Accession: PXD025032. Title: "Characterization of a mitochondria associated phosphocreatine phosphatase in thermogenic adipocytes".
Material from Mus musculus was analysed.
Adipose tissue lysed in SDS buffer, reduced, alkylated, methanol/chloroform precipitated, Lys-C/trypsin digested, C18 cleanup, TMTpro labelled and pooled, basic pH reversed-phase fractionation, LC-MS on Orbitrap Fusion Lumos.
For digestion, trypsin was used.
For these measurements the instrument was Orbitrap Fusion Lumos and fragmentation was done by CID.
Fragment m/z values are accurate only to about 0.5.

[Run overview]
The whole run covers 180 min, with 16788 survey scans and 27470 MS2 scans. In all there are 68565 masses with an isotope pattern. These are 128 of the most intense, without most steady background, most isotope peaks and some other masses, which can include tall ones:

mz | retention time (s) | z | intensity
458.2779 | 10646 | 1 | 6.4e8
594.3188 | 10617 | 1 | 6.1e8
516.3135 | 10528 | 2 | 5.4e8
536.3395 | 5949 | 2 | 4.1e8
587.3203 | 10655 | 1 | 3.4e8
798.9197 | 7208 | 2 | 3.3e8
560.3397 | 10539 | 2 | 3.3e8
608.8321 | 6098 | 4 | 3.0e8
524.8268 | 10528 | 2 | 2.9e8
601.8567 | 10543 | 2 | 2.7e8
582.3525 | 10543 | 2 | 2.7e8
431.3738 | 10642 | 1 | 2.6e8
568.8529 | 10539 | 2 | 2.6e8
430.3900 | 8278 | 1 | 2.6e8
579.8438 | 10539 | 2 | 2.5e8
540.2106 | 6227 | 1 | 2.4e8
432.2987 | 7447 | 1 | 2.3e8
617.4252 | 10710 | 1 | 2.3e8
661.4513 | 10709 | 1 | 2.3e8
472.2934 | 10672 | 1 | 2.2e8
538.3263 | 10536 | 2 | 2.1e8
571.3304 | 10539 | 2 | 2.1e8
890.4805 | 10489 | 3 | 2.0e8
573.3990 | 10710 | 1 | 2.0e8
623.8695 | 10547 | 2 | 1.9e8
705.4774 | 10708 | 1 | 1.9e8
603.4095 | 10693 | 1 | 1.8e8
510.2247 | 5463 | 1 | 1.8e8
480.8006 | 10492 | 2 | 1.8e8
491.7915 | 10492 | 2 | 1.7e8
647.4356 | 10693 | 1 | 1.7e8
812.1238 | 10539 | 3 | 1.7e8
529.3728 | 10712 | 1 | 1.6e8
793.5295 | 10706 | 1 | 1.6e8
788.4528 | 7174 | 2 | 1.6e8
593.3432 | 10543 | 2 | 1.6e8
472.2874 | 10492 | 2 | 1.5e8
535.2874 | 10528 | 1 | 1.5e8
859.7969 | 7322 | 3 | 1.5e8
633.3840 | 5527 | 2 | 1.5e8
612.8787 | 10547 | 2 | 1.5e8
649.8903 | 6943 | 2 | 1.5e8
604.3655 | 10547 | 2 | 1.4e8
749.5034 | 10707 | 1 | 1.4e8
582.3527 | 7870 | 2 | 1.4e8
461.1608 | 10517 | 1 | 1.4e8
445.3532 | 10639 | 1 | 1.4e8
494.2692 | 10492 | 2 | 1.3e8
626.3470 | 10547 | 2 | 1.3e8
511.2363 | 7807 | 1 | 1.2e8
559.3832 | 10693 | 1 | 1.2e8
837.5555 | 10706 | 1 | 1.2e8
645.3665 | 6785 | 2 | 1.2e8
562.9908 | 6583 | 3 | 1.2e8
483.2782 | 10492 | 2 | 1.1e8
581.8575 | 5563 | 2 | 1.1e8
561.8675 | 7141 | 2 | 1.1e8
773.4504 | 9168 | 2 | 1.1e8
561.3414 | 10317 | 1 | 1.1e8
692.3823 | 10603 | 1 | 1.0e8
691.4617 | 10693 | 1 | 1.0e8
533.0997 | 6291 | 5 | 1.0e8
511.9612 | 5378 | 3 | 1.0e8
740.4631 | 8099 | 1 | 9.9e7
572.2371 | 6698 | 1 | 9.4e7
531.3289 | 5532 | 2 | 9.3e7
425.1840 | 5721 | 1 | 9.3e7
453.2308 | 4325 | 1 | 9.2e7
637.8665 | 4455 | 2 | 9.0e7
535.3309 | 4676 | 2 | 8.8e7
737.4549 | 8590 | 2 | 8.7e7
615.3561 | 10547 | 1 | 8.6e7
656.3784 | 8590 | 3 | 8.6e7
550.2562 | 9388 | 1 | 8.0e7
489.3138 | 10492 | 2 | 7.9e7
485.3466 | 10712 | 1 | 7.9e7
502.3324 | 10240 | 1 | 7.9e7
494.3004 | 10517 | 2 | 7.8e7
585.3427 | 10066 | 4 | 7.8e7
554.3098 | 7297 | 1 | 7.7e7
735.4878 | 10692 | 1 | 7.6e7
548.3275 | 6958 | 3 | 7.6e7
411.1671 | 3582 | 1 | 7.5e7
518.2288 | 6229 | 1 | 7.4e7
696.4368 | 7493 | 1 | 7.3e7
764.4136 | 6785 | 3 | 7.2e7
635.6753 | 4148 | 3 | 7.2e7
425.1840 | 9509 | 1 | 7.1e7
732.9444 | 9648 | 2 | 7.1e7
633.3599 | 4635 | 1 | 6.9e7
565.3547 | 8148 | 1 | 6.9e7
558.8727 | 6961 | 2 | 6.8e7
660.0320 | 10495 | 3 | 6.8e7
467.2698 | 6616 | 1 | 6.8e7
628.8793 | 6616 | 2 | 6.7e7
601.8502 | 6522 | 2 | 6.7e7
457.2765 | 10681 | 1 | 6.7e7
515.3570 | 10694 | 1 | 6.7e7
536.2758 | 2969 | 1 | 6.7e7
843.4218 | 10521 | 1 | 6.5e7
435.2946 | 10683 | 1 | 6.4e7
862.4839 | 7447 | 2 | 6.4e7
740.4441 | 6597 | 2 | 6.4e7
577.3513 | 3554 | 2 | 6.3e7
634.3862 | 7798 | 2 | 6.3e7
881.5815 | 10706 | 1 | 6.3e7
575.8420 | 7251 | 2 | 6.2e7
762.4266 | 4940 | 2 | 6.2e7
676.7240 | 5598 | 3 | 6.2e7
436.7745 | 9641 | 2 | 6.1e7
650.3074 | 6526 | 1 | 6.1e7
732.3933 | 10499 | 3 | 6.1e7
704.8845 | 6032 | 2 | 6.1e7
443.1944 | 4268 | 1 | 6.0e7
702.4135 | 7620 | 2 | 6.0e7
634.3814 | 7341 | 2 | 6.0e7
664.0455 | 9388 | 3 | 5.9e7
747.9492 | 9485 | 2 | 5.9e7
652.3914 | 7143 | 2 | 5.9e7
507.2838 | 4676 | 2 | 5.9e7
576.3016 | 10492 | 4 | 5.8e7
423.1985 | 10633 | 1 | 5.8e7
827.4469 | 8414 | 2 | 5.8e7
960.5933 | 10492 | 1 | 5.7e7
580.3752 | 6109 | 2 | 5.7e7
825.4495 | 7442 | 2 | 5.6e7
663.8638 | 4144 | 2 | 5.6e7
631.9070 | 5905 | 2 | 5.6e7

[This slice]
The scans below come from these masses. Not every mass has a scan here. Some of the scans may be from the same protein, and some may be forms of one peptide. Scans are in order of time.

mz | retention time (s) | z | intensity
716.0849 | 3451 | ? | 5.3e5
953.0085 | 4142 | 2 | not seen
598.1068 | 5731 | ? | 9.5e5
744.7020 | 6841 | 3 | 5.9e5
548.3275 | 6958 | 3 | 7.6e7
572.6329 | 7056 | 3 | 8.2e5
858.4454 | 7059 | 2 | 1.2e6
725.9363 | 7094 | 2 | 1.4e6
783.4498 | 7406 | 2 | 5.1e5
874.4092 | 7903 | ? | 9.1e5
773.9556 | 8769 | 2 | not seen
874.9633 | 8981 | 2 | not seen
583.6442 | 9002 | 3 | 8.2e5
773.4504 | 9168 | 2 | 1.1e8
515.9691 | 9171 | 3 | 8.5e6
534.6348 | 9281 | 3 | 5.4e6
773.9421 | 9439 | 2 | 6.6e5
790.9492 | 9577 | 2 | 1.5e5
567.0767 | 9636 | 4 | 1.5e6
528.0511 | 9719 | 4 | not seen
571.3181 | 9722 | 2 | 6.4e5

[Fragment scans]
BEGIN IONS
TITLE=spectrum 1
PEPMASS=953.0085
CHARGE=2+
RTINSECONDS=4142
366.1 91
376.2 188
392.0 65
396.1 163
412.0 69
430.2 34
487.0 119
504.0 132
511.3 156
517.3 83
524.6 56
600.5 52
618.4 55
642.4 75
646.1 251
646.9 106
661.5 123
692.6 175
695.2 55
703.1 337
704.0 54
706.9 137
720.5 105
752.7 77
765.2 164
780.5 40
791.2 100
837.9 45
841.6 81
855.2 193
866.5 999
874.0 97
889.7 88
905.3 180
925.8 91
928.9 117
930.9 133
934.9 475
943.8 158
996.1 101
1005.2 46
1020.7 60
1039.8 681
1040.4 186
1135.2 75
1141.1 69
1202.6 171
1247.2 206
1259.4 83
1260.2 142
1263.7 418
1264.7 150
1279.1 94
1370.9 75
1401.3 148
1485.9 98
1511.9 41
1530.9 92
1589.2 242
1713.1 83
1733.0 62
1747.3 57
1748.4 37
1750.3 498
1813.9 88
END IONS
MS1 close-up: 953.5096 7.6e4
Suggested sequence: [TMT6plex]-SLSEGYPTAQHEK[TMT6plex]
Confidence in the match: 99%
Source protein: Very long-chain specific acyl-CoA dehydrogenase, mitochondrial (Acadvl, P50544)
Annotated peaks:
376.2,y1 +K[TMT6plex]
642.4,y3 +HE
841.6,y5 +AQ
1039.8,y7 +PT
1202.6,y8 +Y
695.2,y10^2+ +EG
430.2,b2 +[TMT6plex]-SL
517.3,b3 +S
646.1,b4 +E
703.1,b5 +G
866.5,b6 +Y
1263.7,b10
511.3,y7-H2O^2+
1511.9,b12-H2O
618.4,a4
943.8,parent-H2O^2+
704.0,b5 isotope
1264.7,b10 isotope

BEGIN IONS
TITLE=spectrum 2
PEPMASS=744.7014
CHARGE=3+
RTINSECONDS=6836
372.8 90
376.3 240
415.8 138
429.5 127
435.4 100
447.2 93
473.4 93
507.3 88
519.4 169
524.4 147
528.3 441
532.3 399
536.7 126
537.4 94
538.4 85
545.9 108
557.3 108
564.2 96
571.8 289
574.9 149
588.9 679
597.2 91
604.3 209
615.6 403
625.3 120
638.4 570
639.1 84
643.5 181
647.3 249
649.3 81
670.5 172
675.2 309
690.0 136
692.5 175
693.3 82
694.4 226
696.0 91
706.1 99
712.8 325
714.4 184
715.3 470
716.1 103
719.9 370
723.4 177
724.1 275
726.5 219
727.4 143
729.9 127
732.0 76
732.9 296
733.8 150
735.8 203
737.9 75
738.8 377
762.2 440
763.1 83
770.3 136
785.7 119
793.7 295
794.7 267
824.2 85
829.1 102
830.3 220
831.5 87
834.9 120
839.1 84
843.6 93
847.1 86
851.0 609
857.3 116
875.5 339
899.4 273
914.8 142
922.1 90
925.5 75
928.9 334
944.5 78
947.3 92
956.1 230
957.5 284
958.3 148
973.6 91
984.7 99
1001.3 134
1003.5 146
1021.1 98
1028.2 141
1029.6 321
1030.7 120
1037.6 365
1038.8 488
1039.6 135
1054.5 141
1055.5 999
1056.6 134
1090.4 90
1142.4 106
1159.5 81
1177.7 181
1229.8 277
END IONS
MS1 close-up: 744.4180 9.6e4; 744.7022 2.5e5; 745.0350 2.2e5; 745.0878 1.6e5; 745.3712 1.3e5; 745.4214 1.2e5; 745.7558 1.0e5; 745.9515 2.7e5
Suggested sequence: [TMT6plex]-ENMASLQSSPQHQ[Deamidated]ELFR
Confidence in the match: 98%
Source protein: Very long-chain specific acyl-CoA dehydrogenase, mitochondrial (Acadvl, P50544)
Annotated peaks:
435.4,y3 +LFR
564.2,y4 +E
830.3,y6 +HQ[Deamidated]
1055.5,y8 +PQ
528.3,y8^2+
1142.4,y9 +S
571.8,y9^2+
615.6,y10^2+ +S
735.8,y12^2+ +LQ
604.3,b3 +[TMT6plex]-ENM
675.2,b4 +A
762.2,b5 +S
875.5,b6 +L
1003.5,b7 +Q
1090.4,b8 +S
545.9,b8^2+
1177.7,b9 +S
834.9,b13^2+
899.4,b14^2+ +E
956.1,b15^2+ +L
1029.6,b16^2+ +F
738.8,parent-H2O^3+
763.1,b5 isotope
1056.6,y8 isotope

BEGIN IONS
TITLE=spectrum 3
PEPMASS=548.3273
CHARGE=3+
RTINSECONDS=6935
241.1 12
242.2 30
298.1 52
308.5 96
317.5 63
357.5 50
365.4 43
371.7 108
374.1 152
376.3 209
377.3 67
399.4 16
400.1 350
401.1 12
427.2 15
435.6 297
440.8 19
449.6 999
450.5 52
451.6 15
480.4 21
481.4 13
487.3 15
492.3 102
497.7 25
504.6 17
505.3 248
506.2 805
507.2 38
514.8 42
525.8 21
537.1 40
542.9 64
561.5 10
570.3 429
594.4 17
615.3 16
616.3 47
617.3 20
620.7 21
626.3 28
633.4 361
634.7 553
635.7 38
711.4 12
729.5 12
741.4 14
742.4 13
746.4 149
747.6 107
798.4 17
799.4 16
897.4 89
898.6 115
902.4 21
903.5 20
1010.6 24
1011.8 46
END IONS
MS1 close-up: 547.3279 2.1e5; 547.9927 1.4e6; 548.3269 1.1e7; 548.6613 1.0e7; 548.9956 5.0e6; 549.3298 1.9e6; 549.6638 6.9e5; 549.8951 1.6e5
Suggested sequence: [TMT6plex]-IHNFGVIQEK[TMT6plex]
Confidence in the match: 99%
Source protein: Very long-chain specific acyl-CoA dehydrogenase, mitochondrial (Acadvl, P50544)
Annotated peaks:
376.3,y1 +K[TMT6plex]
505.3,y2 +E
633.4,y3 +Q
746.4,y4 +I
374.1,y4^2+
902.4,y6 +GV
525.8,y7^2+ +F
480.4,b2 +[TMT6plex]-IH
371.7,b4^2+ +NF
400.1,b5^2+ +G
897.4,b6 +V
449.6,b6^2+
1010.6,b7 +I
506.2,b7^2+
570.3,b8^2+ +Q
634.7,b9^2+ +E
616.3,y3-NH3
377.3,y1 isotope
617.3,y3-NH3 isotope

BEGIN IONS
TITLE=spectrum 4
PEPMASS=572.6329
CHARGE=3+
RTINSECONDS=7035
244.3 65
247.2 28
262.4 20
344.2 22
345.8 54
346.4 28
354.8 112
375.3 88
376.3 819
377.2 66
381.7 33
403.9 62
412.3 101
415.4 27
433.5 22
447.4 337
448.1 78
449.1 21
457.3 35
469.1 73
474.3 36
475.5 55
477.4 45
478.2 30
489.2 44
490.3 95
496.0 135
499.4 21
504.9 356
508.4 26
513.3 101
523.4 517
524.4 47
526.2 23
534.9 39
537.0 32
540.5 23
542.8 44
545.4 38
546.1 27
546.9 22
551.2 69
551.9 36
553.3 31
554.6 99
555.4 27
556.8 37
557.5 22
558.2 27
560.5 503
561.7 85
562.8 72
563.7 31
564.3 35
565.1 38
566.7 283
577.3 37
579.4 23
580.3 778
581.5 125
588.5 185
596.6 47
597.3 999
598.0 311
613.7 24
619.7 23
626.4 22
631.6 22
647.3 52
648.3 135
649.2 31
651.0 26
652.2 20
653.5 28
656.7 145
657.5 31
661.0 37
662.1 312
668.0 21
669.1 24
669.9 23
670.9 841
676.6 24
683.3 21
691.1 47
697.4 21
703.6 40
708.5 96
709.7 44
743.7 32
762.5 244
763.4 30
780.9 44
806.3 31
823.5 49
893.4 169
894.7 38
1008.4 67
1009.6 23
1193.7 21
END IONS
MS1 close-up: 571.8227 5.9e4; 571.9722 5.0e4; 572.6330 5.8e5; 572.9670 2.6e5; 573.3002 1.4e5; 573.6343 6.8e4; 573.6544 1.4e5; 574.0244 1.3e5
Suggested sequence: [TMT6plex]-M[Oxidation]LSANMDQGFK[TMT6plex]
Confidence in the match: 99%
Source protein: Very long-chain specific acyl-CoA dehydrogenase, mitochondrial (Acadvl, P50544)
Annotated peaks:
376.3,y1 +K[TMT6plex]
523.4,y2 +F
580.3,y3 +G
708.5,y4 +Q
354.8,y4^2+
823.5,y5 +D
412.3,y5^2+
534.9,y7^2+ +NM
490.3,b2 +[TMT6plex]-M[Oxidation]L
577.3,b3 +S
648.3,b4 +A
762.5,b5 +N
893.4,b6 +M
447.4,b6^2+
1008.4,b7 +D
504.9,b7^2+
597.3,b9^2+ +QG
496.0,b7-H2O^2+
588.5,b9-H2O^2+
566.7,parent-H2O^3+
524.4,y2 isotope
581.5,y3 isotope
649.2,b4 isotope
763.4,b5 isotope

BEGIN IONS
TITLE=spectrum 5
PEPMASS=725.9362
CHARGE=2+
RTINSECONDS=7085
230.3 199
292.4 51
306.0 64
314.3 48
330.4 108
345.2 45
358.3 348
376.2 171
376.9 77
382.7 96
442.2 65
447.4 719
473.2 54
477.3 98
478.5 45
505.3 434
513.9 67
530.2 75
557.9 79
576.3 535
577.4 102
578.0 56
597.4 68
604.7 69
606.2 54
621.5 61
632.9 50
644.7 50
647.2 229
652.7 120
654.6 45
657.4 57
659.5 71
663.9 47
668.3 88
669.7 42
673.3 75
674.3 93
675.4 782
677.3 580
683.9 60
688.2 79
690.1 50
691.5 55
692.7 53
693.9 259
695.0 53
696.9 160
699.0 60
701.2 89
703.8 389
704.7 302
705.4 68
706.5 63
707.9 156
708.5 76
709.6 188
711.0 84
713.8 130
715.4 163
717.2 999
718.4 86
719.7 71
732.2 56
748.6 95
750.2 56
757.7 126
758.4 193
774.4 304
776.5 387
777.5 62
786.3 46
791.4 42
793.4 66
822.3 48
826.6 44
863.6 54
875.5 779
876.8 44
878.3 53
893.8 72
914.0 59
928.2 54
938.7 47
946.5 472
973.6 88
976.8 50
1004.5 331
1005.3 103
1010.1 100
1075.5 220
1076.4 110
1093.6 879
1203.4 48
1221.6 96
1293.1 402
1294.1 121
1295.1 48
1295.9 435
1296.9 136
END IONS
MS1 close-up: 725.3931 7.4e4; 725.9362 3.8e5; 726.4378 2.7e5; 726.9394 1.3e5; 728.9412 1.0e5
Suggested sequence: [TMT6plex]-QFATVVEAK[TMT6plex]
Confidence in the match: 99%
Source protein: Very long-chain specific acyl-CoA dehydrogenase, mitochondrial (Acadvl, P50544)
Annotated peaks:
376.2,y1 +K[TMT6plex]
447.4,y2 +A
675.4,y4 +VE
774.4,y5 +V
875.5,y6 +T
946.5,y7 +A
1093.6,y8 +F
505.3,b2 +[TMT6plex]-QF
677.3,b4 +AT
776.5,b5 +V
1004.5,b7 +VE
1075.5,b8 +A
657.4,y4-H2O
758.4,b5-H2O
330.4,a1
477.3,a2
358.3,b1 or y1-H2O
576.3,y3 or b3
717.2,parent-H2O^2+
777.5,b5 isotope
1076.4,b8 isotope

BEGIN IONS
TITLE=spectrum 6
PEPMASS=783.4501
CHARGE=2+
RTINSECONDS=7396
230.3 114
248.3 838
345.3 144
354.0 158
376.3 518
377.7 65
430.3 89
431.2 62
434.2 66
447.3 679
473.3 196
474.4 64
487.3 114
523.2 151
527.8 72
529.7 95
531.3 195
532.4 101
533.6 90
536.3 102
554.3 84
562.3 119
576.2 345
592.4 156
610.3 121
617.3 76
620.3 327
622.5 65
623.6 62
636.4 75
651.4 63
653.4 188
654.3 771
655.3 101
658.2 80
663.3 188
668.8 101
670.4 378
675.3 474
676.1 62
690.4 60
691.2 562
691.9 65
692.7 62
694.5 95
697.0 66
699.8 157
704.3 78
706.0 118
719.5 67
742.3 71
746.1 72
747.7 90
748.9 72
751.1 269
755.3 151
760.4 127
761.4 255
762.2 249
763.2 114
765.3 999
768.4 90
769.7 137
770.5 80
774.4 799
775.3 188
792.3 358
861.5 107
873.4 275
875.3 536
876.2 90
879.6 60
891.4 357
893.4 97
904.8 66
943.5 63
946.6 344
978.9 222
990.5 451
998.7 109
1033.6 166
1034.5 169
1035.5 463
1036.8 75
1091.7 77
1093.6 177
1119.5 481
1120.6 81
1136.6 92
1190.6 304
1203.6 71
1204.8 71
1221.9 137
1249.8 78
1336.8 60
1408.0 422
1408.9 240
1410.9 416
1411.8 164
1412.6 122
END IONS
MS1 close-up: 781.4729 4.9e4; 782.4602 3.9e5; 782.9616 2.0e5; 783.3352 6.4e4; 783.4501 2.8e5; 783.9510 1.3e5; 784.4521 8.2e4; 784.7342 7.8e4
Relative to scan 5, this peptide measures about 115.03 Da heavier. Recurring here: that scan's y1, y2, y4, y6, y7 and y8. Moved by the same mass: that scan's b2 to 620.3 (b3 here), b4 to 792.3 (b5 here), b5 to 891.4 (b6 here), b7 to 1119.5 (b8 here), b8 to 1190.6 (b9 here).
Suggested sequence: [TMT6plex]-DQFATVVEAK[TMT6plex]
Confidence in the match: 99%
Source protein: Very long-chain specific acyl-CoA dehydrogenase, mitochondrial (Acadvl, P50544)
Annotated peaks:
376.3,y1 +K[TMT6plex]
447.3,y2 +A
576.2,y3 +E
675.3,y4 +V
875.3,y6 +TV
946.6,y7 +A
1093.6,y8 +F
1221.9,y9 +Q
345.3,b1 +[TMT6plex]-D
473.3,b2 +Q
620.3,b3 +F
691.2,b4 +A
792.3,b5 +T
891.4,b6 +V
990.5,b7 +V
1119.5,b8 +E
1190.6,b9 +A
430.3,y2-NH3
658.2,y4-NH3
1203.6,y9-H2O
1204.8,y9-NH3
873.4,b6-H2O
592.4,a3
663.3,a4
474.4,b2 isotope
876.2,y6 isotope
1120.6,b8 isotope

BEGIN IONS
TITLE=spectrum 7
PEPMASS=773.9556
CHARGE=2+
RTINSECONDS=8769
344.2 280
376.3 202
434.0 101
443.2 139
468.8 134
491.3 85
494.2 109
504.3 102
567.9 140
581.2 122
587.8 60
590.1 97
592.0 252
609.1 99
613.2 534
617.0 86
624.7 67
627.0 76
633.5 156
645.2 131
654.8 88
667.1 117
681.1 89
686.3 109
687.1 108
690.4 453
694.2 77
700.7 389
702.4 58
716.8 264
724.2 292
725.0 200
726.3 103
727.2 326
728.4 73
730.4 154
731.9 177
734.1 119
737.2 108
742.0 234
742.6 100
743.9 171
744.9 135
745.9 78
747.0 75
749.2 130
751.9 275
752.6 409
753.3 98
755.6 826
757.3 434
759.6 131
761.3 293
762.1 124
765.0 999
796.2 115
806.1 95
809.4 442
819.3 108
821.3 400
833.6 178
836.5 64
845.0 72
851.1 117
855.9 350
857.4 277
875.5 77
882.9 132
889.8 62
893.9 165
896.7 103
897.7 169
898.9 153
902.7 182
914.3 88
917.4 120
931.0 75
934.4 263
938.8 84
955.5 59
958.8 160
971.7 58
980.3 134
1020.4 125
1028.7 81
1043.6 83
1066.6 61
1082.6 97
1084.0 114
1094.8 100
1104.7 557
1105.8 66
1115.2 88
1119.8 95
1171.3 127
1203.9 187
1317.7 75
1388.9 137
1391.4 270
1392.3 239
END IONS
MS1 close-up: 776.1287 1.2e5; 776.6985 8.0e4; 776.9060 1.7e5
Suggested sequence: [TMT6plex]-NVGLLMGEAGK[TMT6plex]
Confidence in the match: 99%
Source protein: Very long-chain specific acyl-CoA dehydrogenase, mitochondrial (Acadvl, P50544)
Annotated peaks:
376.3,y1 +K[TMT6plex]
504.3,y3 +AG
633.5,y4 +E
690.4,y5 +G
821.3,y6 +M
934.4,y7 +L
1104.7,y9 +GL
344.2,b1 +[TMT6plex]-N
443.2,b2 +V
613.2,b4 +GL
726.3,b5 +L
857.4,b6 +M
914.3,b7 +G
1043.6,b8 +E
765.0,parent-H2O^2+
1105.8,y9 isotope

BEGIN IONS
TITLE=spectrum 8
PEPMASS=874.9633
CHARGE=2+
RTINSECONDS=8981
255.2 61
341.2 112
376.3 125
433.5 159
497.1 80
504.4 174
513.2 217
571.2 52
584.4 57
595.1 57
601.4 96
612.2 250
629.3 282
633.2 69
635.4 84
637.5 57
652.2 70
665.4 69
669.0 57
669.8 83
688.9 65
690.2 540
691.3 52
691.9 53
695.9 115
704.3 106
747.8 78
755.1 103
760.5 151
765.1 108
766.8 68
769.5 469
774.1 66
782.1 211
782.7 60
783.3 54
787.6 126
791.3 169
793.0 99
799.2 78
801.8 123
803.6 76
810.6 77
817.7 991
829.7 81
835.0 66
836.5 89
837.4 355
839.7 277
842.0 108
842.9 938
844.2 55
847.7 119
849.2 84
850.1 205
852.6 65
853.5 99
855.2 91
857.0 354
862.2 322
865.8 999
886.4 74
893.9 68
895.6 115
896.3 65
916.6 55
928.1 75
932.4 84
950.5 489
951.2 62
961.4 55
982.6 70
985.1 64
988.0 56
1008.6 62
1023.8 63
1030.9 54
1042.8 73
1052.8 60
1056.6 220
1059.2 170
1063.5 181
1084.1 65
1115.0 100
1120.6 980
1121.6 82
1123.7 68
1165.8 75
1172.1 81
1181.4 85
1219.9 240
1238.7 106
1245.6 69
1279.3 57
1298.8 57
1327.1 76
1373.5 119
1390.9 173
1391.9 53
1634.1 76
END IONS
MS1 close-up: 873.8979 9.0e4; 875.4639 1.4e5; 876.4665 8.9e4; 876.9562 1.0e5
Against scan 7, the neutral mass is about 202.02 Da heavier. Shared peaks include scan 7's y1, y3, y4 and y5. Moved by the same mass: scan 7's b8 to 1245.6 (b12 here).
Suggested sequence: NPFGNVGLLM[Oxidation]GEAGK[TMT6plex]
Confidence in the match: 99%
Source protein: Very long-chain specific acyl-CoA dehydrogenase, mitochondrial (Acadvl, P50544)
Annotated peaks:
376.3,y1 +K[TMT6plex]
433.5,y2 +G
504.4,y3 +A
633.2,y4 +E
690.2,y5 +G
837.4,y6 +M[Oxidation]
950.5,y7 +L
1063.5,y8 +L
1120.6,y9 +G
1219.9,y10 +V
1390.9,y12 +GN
695.9,y12^2+
769.5,y13^2+ +F
817.7,y14^2+ +P
629.3,b6
1245.6,b12
1373.5,b14 +AG
932.4,y7-H2O
341.2,b3-H2O
513.2,b5-NH3
612.2,b6-NH3
895.6,b9-NH3
1298.8,b13-H2O
601.4,a6 or y10-H2O^2+
865.8,parent-H2O^2+
691.3,y5 isotope
1121.6,y9 isotope
1391.9,y12 isotope

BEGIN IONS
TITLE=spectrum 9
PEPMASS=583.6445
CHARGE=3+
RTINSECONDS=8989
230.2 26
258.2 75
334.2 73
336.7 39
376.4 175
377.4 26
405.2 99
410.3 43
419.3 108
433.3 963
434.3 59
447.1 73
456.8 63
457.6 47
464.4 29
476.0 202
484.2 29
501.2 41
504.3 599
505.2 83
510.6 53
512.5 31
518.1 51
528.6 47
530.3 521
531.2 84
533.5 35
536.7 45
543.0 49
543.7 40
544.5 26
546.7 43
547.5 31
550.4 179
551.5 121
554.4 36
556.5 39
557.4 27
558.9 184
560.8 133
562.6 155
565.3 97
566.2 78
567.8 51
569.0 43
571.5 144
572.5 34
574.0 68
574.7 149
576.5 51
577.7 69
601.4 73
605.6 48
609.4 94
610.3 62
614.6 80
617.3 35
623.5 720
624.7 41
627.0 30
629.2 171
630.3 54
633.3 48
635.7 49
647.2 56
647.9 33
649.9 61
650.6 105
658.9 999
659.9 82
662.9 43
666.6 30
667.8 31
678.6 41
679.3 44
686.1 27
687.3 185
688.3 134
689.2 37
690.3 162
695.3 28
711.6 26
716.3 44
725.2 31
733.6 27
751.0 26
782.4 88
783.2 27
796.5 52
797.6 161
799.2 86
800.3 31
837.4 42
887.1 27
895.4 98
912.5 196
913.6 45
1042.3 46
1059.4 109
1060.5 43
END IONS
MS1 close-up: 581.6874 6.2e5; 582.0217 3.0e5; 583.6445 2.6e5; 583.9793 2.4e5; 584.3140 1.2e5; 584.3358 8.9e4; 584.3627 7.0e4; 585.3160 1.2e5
The same neutral mass as scan 8, at another charge and at about the same time. Recurring here: that scan's b6, y1, y2, y3, y4, y5 and y6.
Suggested sequence: NPFGNVGLLM[Oxidation]GEAGK[TMT6plex]
Confidence in the match: 99%
Source protein: Very long-chain specific acyl-CoA dehydrogenase, mitochondrial (Acadvl, P50544)
Annotated peaks:
376.4,y1 +K[TMT6plex]
433.3,y2 +G
504.3,y3 +A
633.3,y4 +E
690.3,y5 +G
837.4,y6 +M[Oxidation]
419.3,y6^2+
476.0,y7^2+ +L
560.8,y9^2+ +GL
629.2,b6
799.2,b8 +GL
912.5,b9 +L
1059.4,b10 +M[Oxidation]
558.9,b11^2+ +G
623.5,b12^2+ +E
658.9,b13^2+ +A
530.3,b5 or b10^2+
377.4,y1 isotope
434.3,y2 isotope
505.2,y3 isotope
630.3,b6 isotope
800.3,b8 isotope
913.6,b9 isotope
1060.5,b10 isotope

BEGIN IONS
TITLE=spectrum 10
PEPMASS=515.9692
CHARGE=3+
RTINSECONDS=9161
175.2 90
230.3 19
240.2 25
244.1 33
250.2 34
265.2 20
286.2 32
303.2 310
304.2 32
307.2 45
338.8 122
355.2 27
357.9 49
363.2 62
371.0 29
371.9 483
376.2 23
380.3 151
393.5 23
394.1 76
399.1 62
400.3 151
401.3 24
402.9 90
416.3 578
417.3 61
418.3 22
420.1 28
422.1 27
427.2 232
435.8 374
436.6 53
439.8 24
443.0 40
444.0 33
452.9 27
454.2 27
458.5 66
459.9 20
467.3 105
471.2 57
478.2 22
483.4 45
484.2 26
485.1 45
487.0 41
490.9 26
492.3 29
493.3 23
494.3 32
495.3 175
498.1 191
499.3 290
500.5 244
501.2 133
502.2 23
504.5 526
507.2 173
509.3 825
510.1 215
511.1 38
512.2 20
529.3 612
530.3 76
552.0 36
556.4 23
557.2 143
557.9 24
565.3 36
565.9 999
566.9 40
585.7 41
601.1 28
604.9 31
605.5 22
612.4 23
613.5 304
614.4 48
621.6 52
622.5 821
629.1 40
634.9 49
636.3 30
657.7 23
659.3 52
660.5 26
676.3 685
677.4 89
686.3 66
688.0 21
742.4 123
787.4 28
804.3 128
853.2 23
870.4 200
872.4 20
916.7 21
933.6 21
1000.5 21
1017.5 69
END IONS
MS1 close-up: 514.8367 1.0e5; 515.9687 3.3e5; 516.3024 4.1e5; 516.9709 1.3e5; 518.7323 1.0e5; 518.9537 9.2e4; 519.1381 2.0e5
Suggested sequence: [TMT6plex]-GIVNEQFLLQR
Confidence in the match: 99%
Source protein: Very long-chain specific acyl-CoA dehydrogenase, mitochondrial (Acadvl, P50544)
Annotated peaks:
175.2,y1 +R
303.2,y2 +Q
416.3,y3 +L
529.3,y4 +L
676.3,y5 +F
338.8,y5^2+
804.3,y6 +Q
402.9,y6^2+
933.6,y7 +E
467.3,y7^2+
400.3,b2 +[TMT6plex]-GI
499.3,b3 +V
742.4,b5 +NE
371.9,b5^2+
870.4,b6 +Q
435.8,b6^2+
1017.5,b7 +F
509.3,b7^2+
565.9,b8^2+ +L
622.5,b9^2+ +L
613.5,b9-H2O^2+ or b4
401.3,b2 isotope
417.3,y3 isotope
530.3,y4 isotope
677.4,y5 isotope

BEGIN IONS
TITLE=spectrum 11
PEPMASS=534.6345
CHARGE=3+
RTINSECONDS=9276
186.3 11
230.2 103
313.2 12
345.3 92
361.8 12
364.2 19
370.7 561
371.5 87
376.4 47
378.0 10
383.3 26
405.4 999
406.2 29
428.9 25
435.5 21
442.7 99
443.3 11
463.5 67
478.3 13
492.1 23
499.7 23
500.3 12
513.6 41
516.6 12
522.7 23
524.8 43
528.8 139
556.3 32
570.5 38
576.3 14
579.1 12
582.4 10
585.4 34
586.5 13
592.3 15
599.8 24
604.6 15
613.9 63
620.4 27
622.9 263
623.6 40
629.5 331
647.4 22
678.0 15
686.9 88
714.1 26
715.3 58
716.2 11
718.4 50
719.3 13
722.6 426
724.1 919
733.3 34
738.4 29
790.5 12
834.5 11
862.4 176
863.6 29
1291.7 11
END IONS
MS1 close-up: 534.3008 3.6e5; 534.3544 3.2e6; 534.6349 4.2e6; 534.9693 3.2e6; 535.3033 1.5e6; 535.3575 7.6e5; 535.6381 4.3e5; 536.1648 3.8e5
Suggested sequence: [TMT6plex]-DFQIEAAISK[TMT6plex] + a sodium ion in place of a proton (+21.982 Da) (site open)
Confidence in the match: 40%
Not ruled out: other - 60%
Source protein: Very long-chain specific acyl-CoA dehydrogenase, mitochondrial (Acadvl, P50544), if the peptide is right
Annotated peaks:
376.4,y1 +K[TMT6plex]
463.5,y2 +S
647.4,y4 +AI
718.4,y5 +A
435.5,y6^2+ +E[Cation:Na]
629.5,y9^2+ +FQI
345.3,b1 +[TMT6plex]-D
620.4,b3 +FQ
733.3,b4 +I
442.7,b5^2+ +E[Cation:Na]
570.5,b8^2+ +AAI
613.9,b9^2+ +S
528.8,parent-H2O^3+
719.3,y5 isotope

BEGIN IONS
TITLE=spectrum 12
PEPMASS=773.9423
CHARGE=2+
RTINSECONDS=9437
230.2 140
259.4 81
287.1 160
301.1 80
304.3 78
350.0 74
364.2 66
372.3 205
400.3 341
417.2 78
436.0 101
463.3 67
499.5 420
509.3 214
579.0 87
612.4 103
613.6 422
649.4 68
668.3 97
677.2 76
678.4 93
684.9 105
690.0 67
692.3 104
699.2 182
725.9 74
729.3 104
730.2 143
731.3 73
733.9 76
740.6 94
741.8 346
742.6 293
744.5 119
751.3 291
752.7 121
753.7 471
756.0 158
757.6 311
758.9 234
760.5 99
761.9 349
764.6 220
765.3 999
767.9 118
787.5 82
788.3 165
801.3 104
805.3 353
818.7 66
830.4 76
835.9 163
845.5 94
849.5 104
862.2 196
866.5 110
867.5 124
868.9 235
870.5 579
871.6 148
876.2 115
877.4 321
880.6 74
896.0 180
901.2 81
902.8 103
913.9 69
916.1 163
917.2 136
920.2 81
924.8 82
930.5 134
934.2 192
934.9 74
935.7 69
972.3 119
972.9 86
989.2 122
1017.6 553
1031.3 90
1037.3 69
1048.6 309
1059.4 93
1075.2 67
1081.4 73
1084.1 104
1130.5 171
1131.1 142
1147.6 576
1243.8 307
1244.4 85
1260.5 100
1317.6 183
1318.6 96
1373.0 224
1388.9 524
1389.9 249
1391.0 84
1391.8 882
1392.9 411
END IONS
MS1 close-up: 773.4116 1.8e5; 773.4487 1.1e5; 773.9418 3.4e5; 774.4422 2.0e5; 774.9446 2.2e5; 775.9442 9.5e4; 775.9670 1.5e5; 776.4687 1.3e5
Compared with scan 10, this peptide measures about 0.98 Da heavier. Recurring here: scan 10's b2, b3, b6 and b7.
Suggested sequence: [TMT6plex]-GIVNEQFLLQ[Deamidated]R
Confidence in the match: 99%
Source protein: Very long-chain specific acyl-CoA dehydrogenase, mitochondrial (Acadvl, P50544)
Annotated peaks:
304.3,y2 +Q[Deamidated]R
417.2,y3 +L
805.3,y6 +QFL
1048.6,y8 +NE
1147.6,y9 +V
400.3,b2 +[TMT6plex]-GI
499.5,b3 +V
613.6,b4 +N
870.5,b6 +EQ
1017.6,b7 +F
1243.8,b9 +LL
1373.0,b10 +Q[Deamidated]
259.4,a1
372.3,a2
287.1,b1 or y2-NH3
765.3,parent-H2O^2+
871.6,b6 isotope

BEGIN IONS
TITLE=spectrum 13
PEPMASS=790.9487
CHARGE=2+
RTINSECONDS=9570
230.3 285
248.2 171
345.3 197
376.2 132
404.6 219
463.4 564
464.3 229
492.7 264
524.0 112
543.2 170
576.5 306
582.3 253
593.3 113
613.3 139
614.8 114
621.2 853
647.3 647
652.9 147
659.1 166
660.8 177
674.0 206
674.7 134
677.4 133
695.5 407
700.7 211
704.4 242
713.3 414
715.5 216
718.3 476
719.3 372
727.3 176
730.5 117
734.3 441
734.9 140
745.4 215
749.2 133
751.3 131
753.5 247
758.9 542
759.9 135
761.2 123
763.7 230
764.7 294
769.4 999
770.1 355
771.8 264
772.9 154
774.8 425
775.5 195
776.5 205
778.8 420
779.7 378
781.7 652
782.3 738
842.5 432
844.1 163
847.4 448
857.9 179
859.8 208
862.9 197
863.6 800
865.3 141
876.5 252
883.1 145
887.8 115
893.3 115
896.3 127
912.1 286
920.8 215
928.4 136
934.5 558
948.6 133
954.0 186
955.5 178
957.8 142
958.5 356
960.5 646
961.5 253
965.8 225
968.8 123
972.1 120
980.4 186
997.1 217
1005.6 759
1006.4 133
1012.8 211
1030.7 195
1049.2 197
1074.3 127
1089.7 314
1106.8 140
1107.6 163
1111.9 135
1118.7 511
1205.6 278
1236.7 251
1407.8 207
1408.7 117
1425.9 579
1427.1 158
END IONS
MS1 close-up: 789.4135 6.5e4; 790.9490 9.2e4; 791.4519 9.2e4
Suggested sequence: [TMT6plex]-DFQ[Deamidated]IEAAISK[TMT6plex]
Confidence in the match: 99%
Source protein: Very long-chain specific acyl-CoA dehydrogenase, mitochondrial (Acadvl, P50544)
Annotated peaks:
376.2,y1 +K[TMT6plex]
463.4,y2 +S
576.5,y3 +I
647.3,y4 +A
718.3,y5 +A
847.4,y6 +E
960.5,y7 +I
1089.7,y8 +Q[Deamidated]
1236.7,y9 +F
621.2,b3 +[TMT6plex]-DFQ[Deamidated]
734.3,b4 +I
863.6,b5 +E
934.5,b6 +A
1005.6,b7 +A
1118.7,b8 +I
1205.6,b9 +S
593.3,a3
781.7,parent-H2O^2+
961.5,y7 isotope
1006.4,b7 isotope

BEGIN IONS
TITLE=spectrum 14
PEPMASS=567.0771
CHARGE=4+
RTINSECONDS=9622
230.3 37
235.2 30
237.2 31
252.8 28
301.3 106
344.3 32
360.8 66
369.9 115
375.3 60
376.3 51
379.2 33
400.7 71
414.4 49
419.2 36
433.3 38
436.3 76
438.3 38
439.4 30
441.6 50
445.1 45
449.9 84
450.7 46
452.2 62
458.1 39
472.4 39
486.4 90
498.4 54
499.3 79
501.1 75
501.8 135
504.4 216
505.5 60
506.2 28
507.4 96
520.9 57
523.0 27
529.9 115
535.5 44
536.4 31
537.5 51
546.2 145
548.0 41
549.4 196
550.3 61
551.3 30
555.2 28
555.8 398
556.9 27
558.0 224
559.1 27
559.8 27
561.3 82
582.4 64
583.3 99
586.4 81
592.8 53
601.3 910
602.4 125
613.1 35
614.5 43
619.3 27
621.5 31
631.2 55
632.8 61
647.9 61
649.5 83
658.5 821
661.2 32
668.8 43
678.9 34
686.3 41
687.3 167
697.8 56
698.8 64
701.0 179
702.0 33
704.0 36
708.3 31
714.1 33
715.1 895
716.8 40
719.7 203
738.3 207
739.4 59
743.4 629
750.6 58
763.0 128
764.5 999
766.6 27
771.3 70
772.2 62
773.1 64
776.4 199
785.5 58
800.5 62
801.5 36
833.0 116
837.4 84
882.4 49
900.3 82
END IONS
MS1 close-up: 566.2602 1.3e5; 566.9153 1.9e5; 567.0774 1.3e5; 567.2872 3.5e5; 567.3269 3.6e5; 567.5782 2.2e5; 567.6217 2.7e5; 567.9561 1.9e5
Suggested sequence: [TMT6plex]-RTGIGSGLSLSGIVHPELSR
Confidence in the match: 99%
Source protein: Very long-chain specific acyl-CoA dehydrogenase, mitochondrial (Acadvl, P50544)
Annotated peaks:
375.3,y3 +LSR
601.3,y5 +PE
301.3,y5^2+
738.3,y6 +H
369.9,y6^2+
837.4,y7 +V
776.4,y15^2+
529.9,b9^2+
586.4,b10^2+ +L
658.5,b12^2+ +SG
715.1,b13^2+ +I
764.5,b14^2+ +V
833.0,b15^2+ +H
555.8,b15^3+
583.3,y5-H2O
649.5,b12-H2O^2+
486.4,b8^2+ or y4-H2O
504.4,y4 or y9^2+
602.4,y5 isotope
739.4,y6 isotope

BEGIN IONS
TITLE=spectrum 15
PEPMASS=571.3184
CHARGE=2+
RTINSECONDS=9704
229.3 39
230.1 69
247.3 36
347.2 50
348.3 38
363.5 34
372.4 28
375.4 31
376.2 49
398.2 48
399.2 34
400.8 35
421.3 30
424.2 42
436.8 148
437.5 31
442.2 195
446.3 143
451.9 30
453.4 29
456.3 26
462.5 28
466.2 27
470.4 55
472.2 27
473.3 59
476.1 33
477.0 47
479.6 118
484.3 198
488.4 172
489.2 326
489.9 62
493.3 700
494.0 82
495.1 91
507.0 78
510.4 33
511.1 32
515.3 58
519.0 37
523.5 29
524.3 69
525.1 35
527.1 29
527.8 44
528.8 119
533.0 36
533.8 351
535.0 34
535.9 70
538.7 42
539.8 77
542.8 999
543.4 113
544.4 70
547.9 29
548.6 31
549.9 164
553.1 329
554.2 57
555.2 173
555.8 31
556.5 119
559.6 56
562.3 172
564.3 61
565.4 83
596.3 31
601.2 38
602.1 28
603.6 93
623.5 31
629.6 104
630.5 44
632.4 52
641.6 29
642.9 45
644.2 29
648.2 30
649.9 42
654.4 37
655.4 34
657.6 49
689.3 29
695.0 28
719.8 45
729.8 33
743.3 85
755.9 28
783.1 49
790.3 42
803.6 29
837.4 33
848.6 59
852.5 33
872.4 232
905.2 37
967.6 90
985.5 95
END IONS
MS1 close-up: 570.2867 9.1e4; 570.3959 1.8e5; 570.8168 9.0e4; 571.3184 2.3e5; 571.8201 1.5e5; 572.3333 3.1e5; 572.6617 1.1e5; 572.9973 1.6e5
Suggested sequence: unknown

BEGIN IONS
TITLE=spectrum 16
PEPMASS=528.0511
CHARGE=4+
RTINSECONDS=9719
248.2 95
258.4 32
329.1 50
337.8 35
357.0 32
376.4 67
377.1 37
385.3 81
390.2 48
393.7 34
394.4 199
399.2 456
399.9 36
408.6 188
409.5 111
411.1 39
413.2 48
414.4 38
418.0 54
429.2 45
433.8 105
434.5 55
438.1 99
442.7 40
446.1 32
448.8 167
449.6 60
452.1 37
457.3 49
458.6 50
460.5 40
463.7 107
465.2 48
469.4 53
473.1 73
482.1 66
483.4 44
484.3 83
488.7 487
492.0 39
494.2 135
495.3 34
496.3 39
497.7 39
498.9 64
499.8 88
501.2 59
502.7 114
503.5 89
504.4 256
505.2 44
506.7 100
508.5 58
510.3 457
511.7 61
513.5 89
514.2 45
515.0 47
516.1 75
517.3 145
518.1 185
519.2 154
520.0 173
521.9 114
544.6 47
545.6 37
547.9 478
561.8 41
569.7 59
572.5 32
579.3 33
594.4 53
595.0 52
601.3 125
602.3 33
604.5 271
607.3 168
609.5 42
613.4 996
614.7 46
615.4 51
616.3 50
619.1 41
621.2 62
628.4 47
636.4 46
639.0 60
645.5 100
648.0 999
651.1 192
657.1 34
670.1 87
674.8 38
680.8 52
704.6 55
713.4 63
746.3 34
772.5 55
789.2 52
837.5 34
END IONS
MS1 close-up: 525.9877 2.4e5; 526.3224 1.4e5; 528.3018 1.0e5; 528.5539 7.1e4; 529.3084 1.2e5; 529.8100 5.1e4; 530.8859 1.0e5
Suggested sequence: [TMT6plex]-TGIGSGLSLSGIVHPELSR
Confidence in the match: 90%
Source protein: Very long-chain specific acyl-CoA dehydrogenase, mitochondrial (Acadvl, P50544)
Annotated peaks:
601.3,y5
837.5,y7 +VH
547.9,y10^2+ +SGI
604.5,y11^2+ +L
648.0,y12^2+ +S
645.5,b5
504.4,y4 or y9^2+
602.3,y5 isotope

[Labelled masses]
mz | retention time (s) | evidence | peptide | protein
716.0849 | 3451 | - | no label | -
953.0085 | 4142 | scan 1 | [TMT6plex]-SLSEGYPTAQHEK[TMT6plex] | Acadvl
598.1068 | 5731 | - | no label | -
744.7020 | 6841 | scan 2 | [TMT6plex]-ENMASLQSSPQHQ[Deamidated]ELFR | Acadvl
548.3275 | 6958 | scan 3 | [TMT6plex]-IHNFGVIQEK[TMT6plex] | Acadvl
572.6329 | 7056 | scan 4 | [TMT6plex]-M[Oxidation]LSANMDQGFK[TMT6plex] | Acadvl
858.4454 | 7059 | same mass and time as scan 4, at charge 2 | [TMT6plex]-M[Oxidation]LSANMDQGFK[TMT6plex] | Acadvl
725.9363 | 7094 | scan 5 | [TMT6plex]-QFATVVEAK[TMT6plex] | Acadvl
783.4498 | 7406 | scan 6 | [TMT6plex]-DQFATVVEAK[TMT6plex] | Acadvl
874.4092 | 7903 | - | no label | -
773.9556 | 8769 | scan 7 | [TMT6plex]-NVGLLMGEAGK[TMT6plex] | Acadvl
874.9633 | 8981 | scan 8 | NPFGNVGLLM[Oxidation]GEAGK[TMT6plex] | Acadvl
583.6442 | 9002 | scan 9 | NPFGNVGLLM[Oxidation]GEAGK[TMT6plex] | Acadvl
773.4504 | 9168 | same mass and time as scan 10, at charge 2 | [TMT6plex]-GIVNEQFLLQR | Acadvl
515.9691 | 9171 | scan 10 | [TMT6plex]-GIVNEQFLLQR | Acadvl
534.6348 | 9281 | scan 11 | [TMT6plex]-DFQIEAAISK[TMT6plex] with a sodium ion in place of a proton (+21.982 Da) (unlocalised) (only a guess) | Acadvl, if the peptide is right
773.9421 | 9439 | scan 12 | [TMT6plex]-GIVNEQFLLQ[Deamidated]R | Acadvl
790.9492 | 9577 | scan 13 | [TMT6plex]-DFQ[Deamidated]IEAAISK[TMT6plex] | Acadvl
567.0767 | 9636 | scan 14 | [TMT6plex]-RTGIGSGLSLSGIVHPELSR | Acadvl
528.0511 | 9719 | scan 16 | [TMT6plex]-TGIGSGLSLSGIVHPELSR | Acadvl
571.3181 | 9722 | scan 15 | no label | -

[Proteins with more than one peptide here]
- Scans 1, 2, 3, 4, 5, 6, 7, 8, 9, 10, 12, 13, 14 and 16: 12 peptides of Very long-chain specific acyl-CoA dehydrogenase, mitochondrial (Acadvl, P50544). These scans cover residues 374-383, 400-420, 494-508, 513-532, 542-551, 558-568, 589-601 and 617-633 of its 656 residues. Scan 11 may belong here too.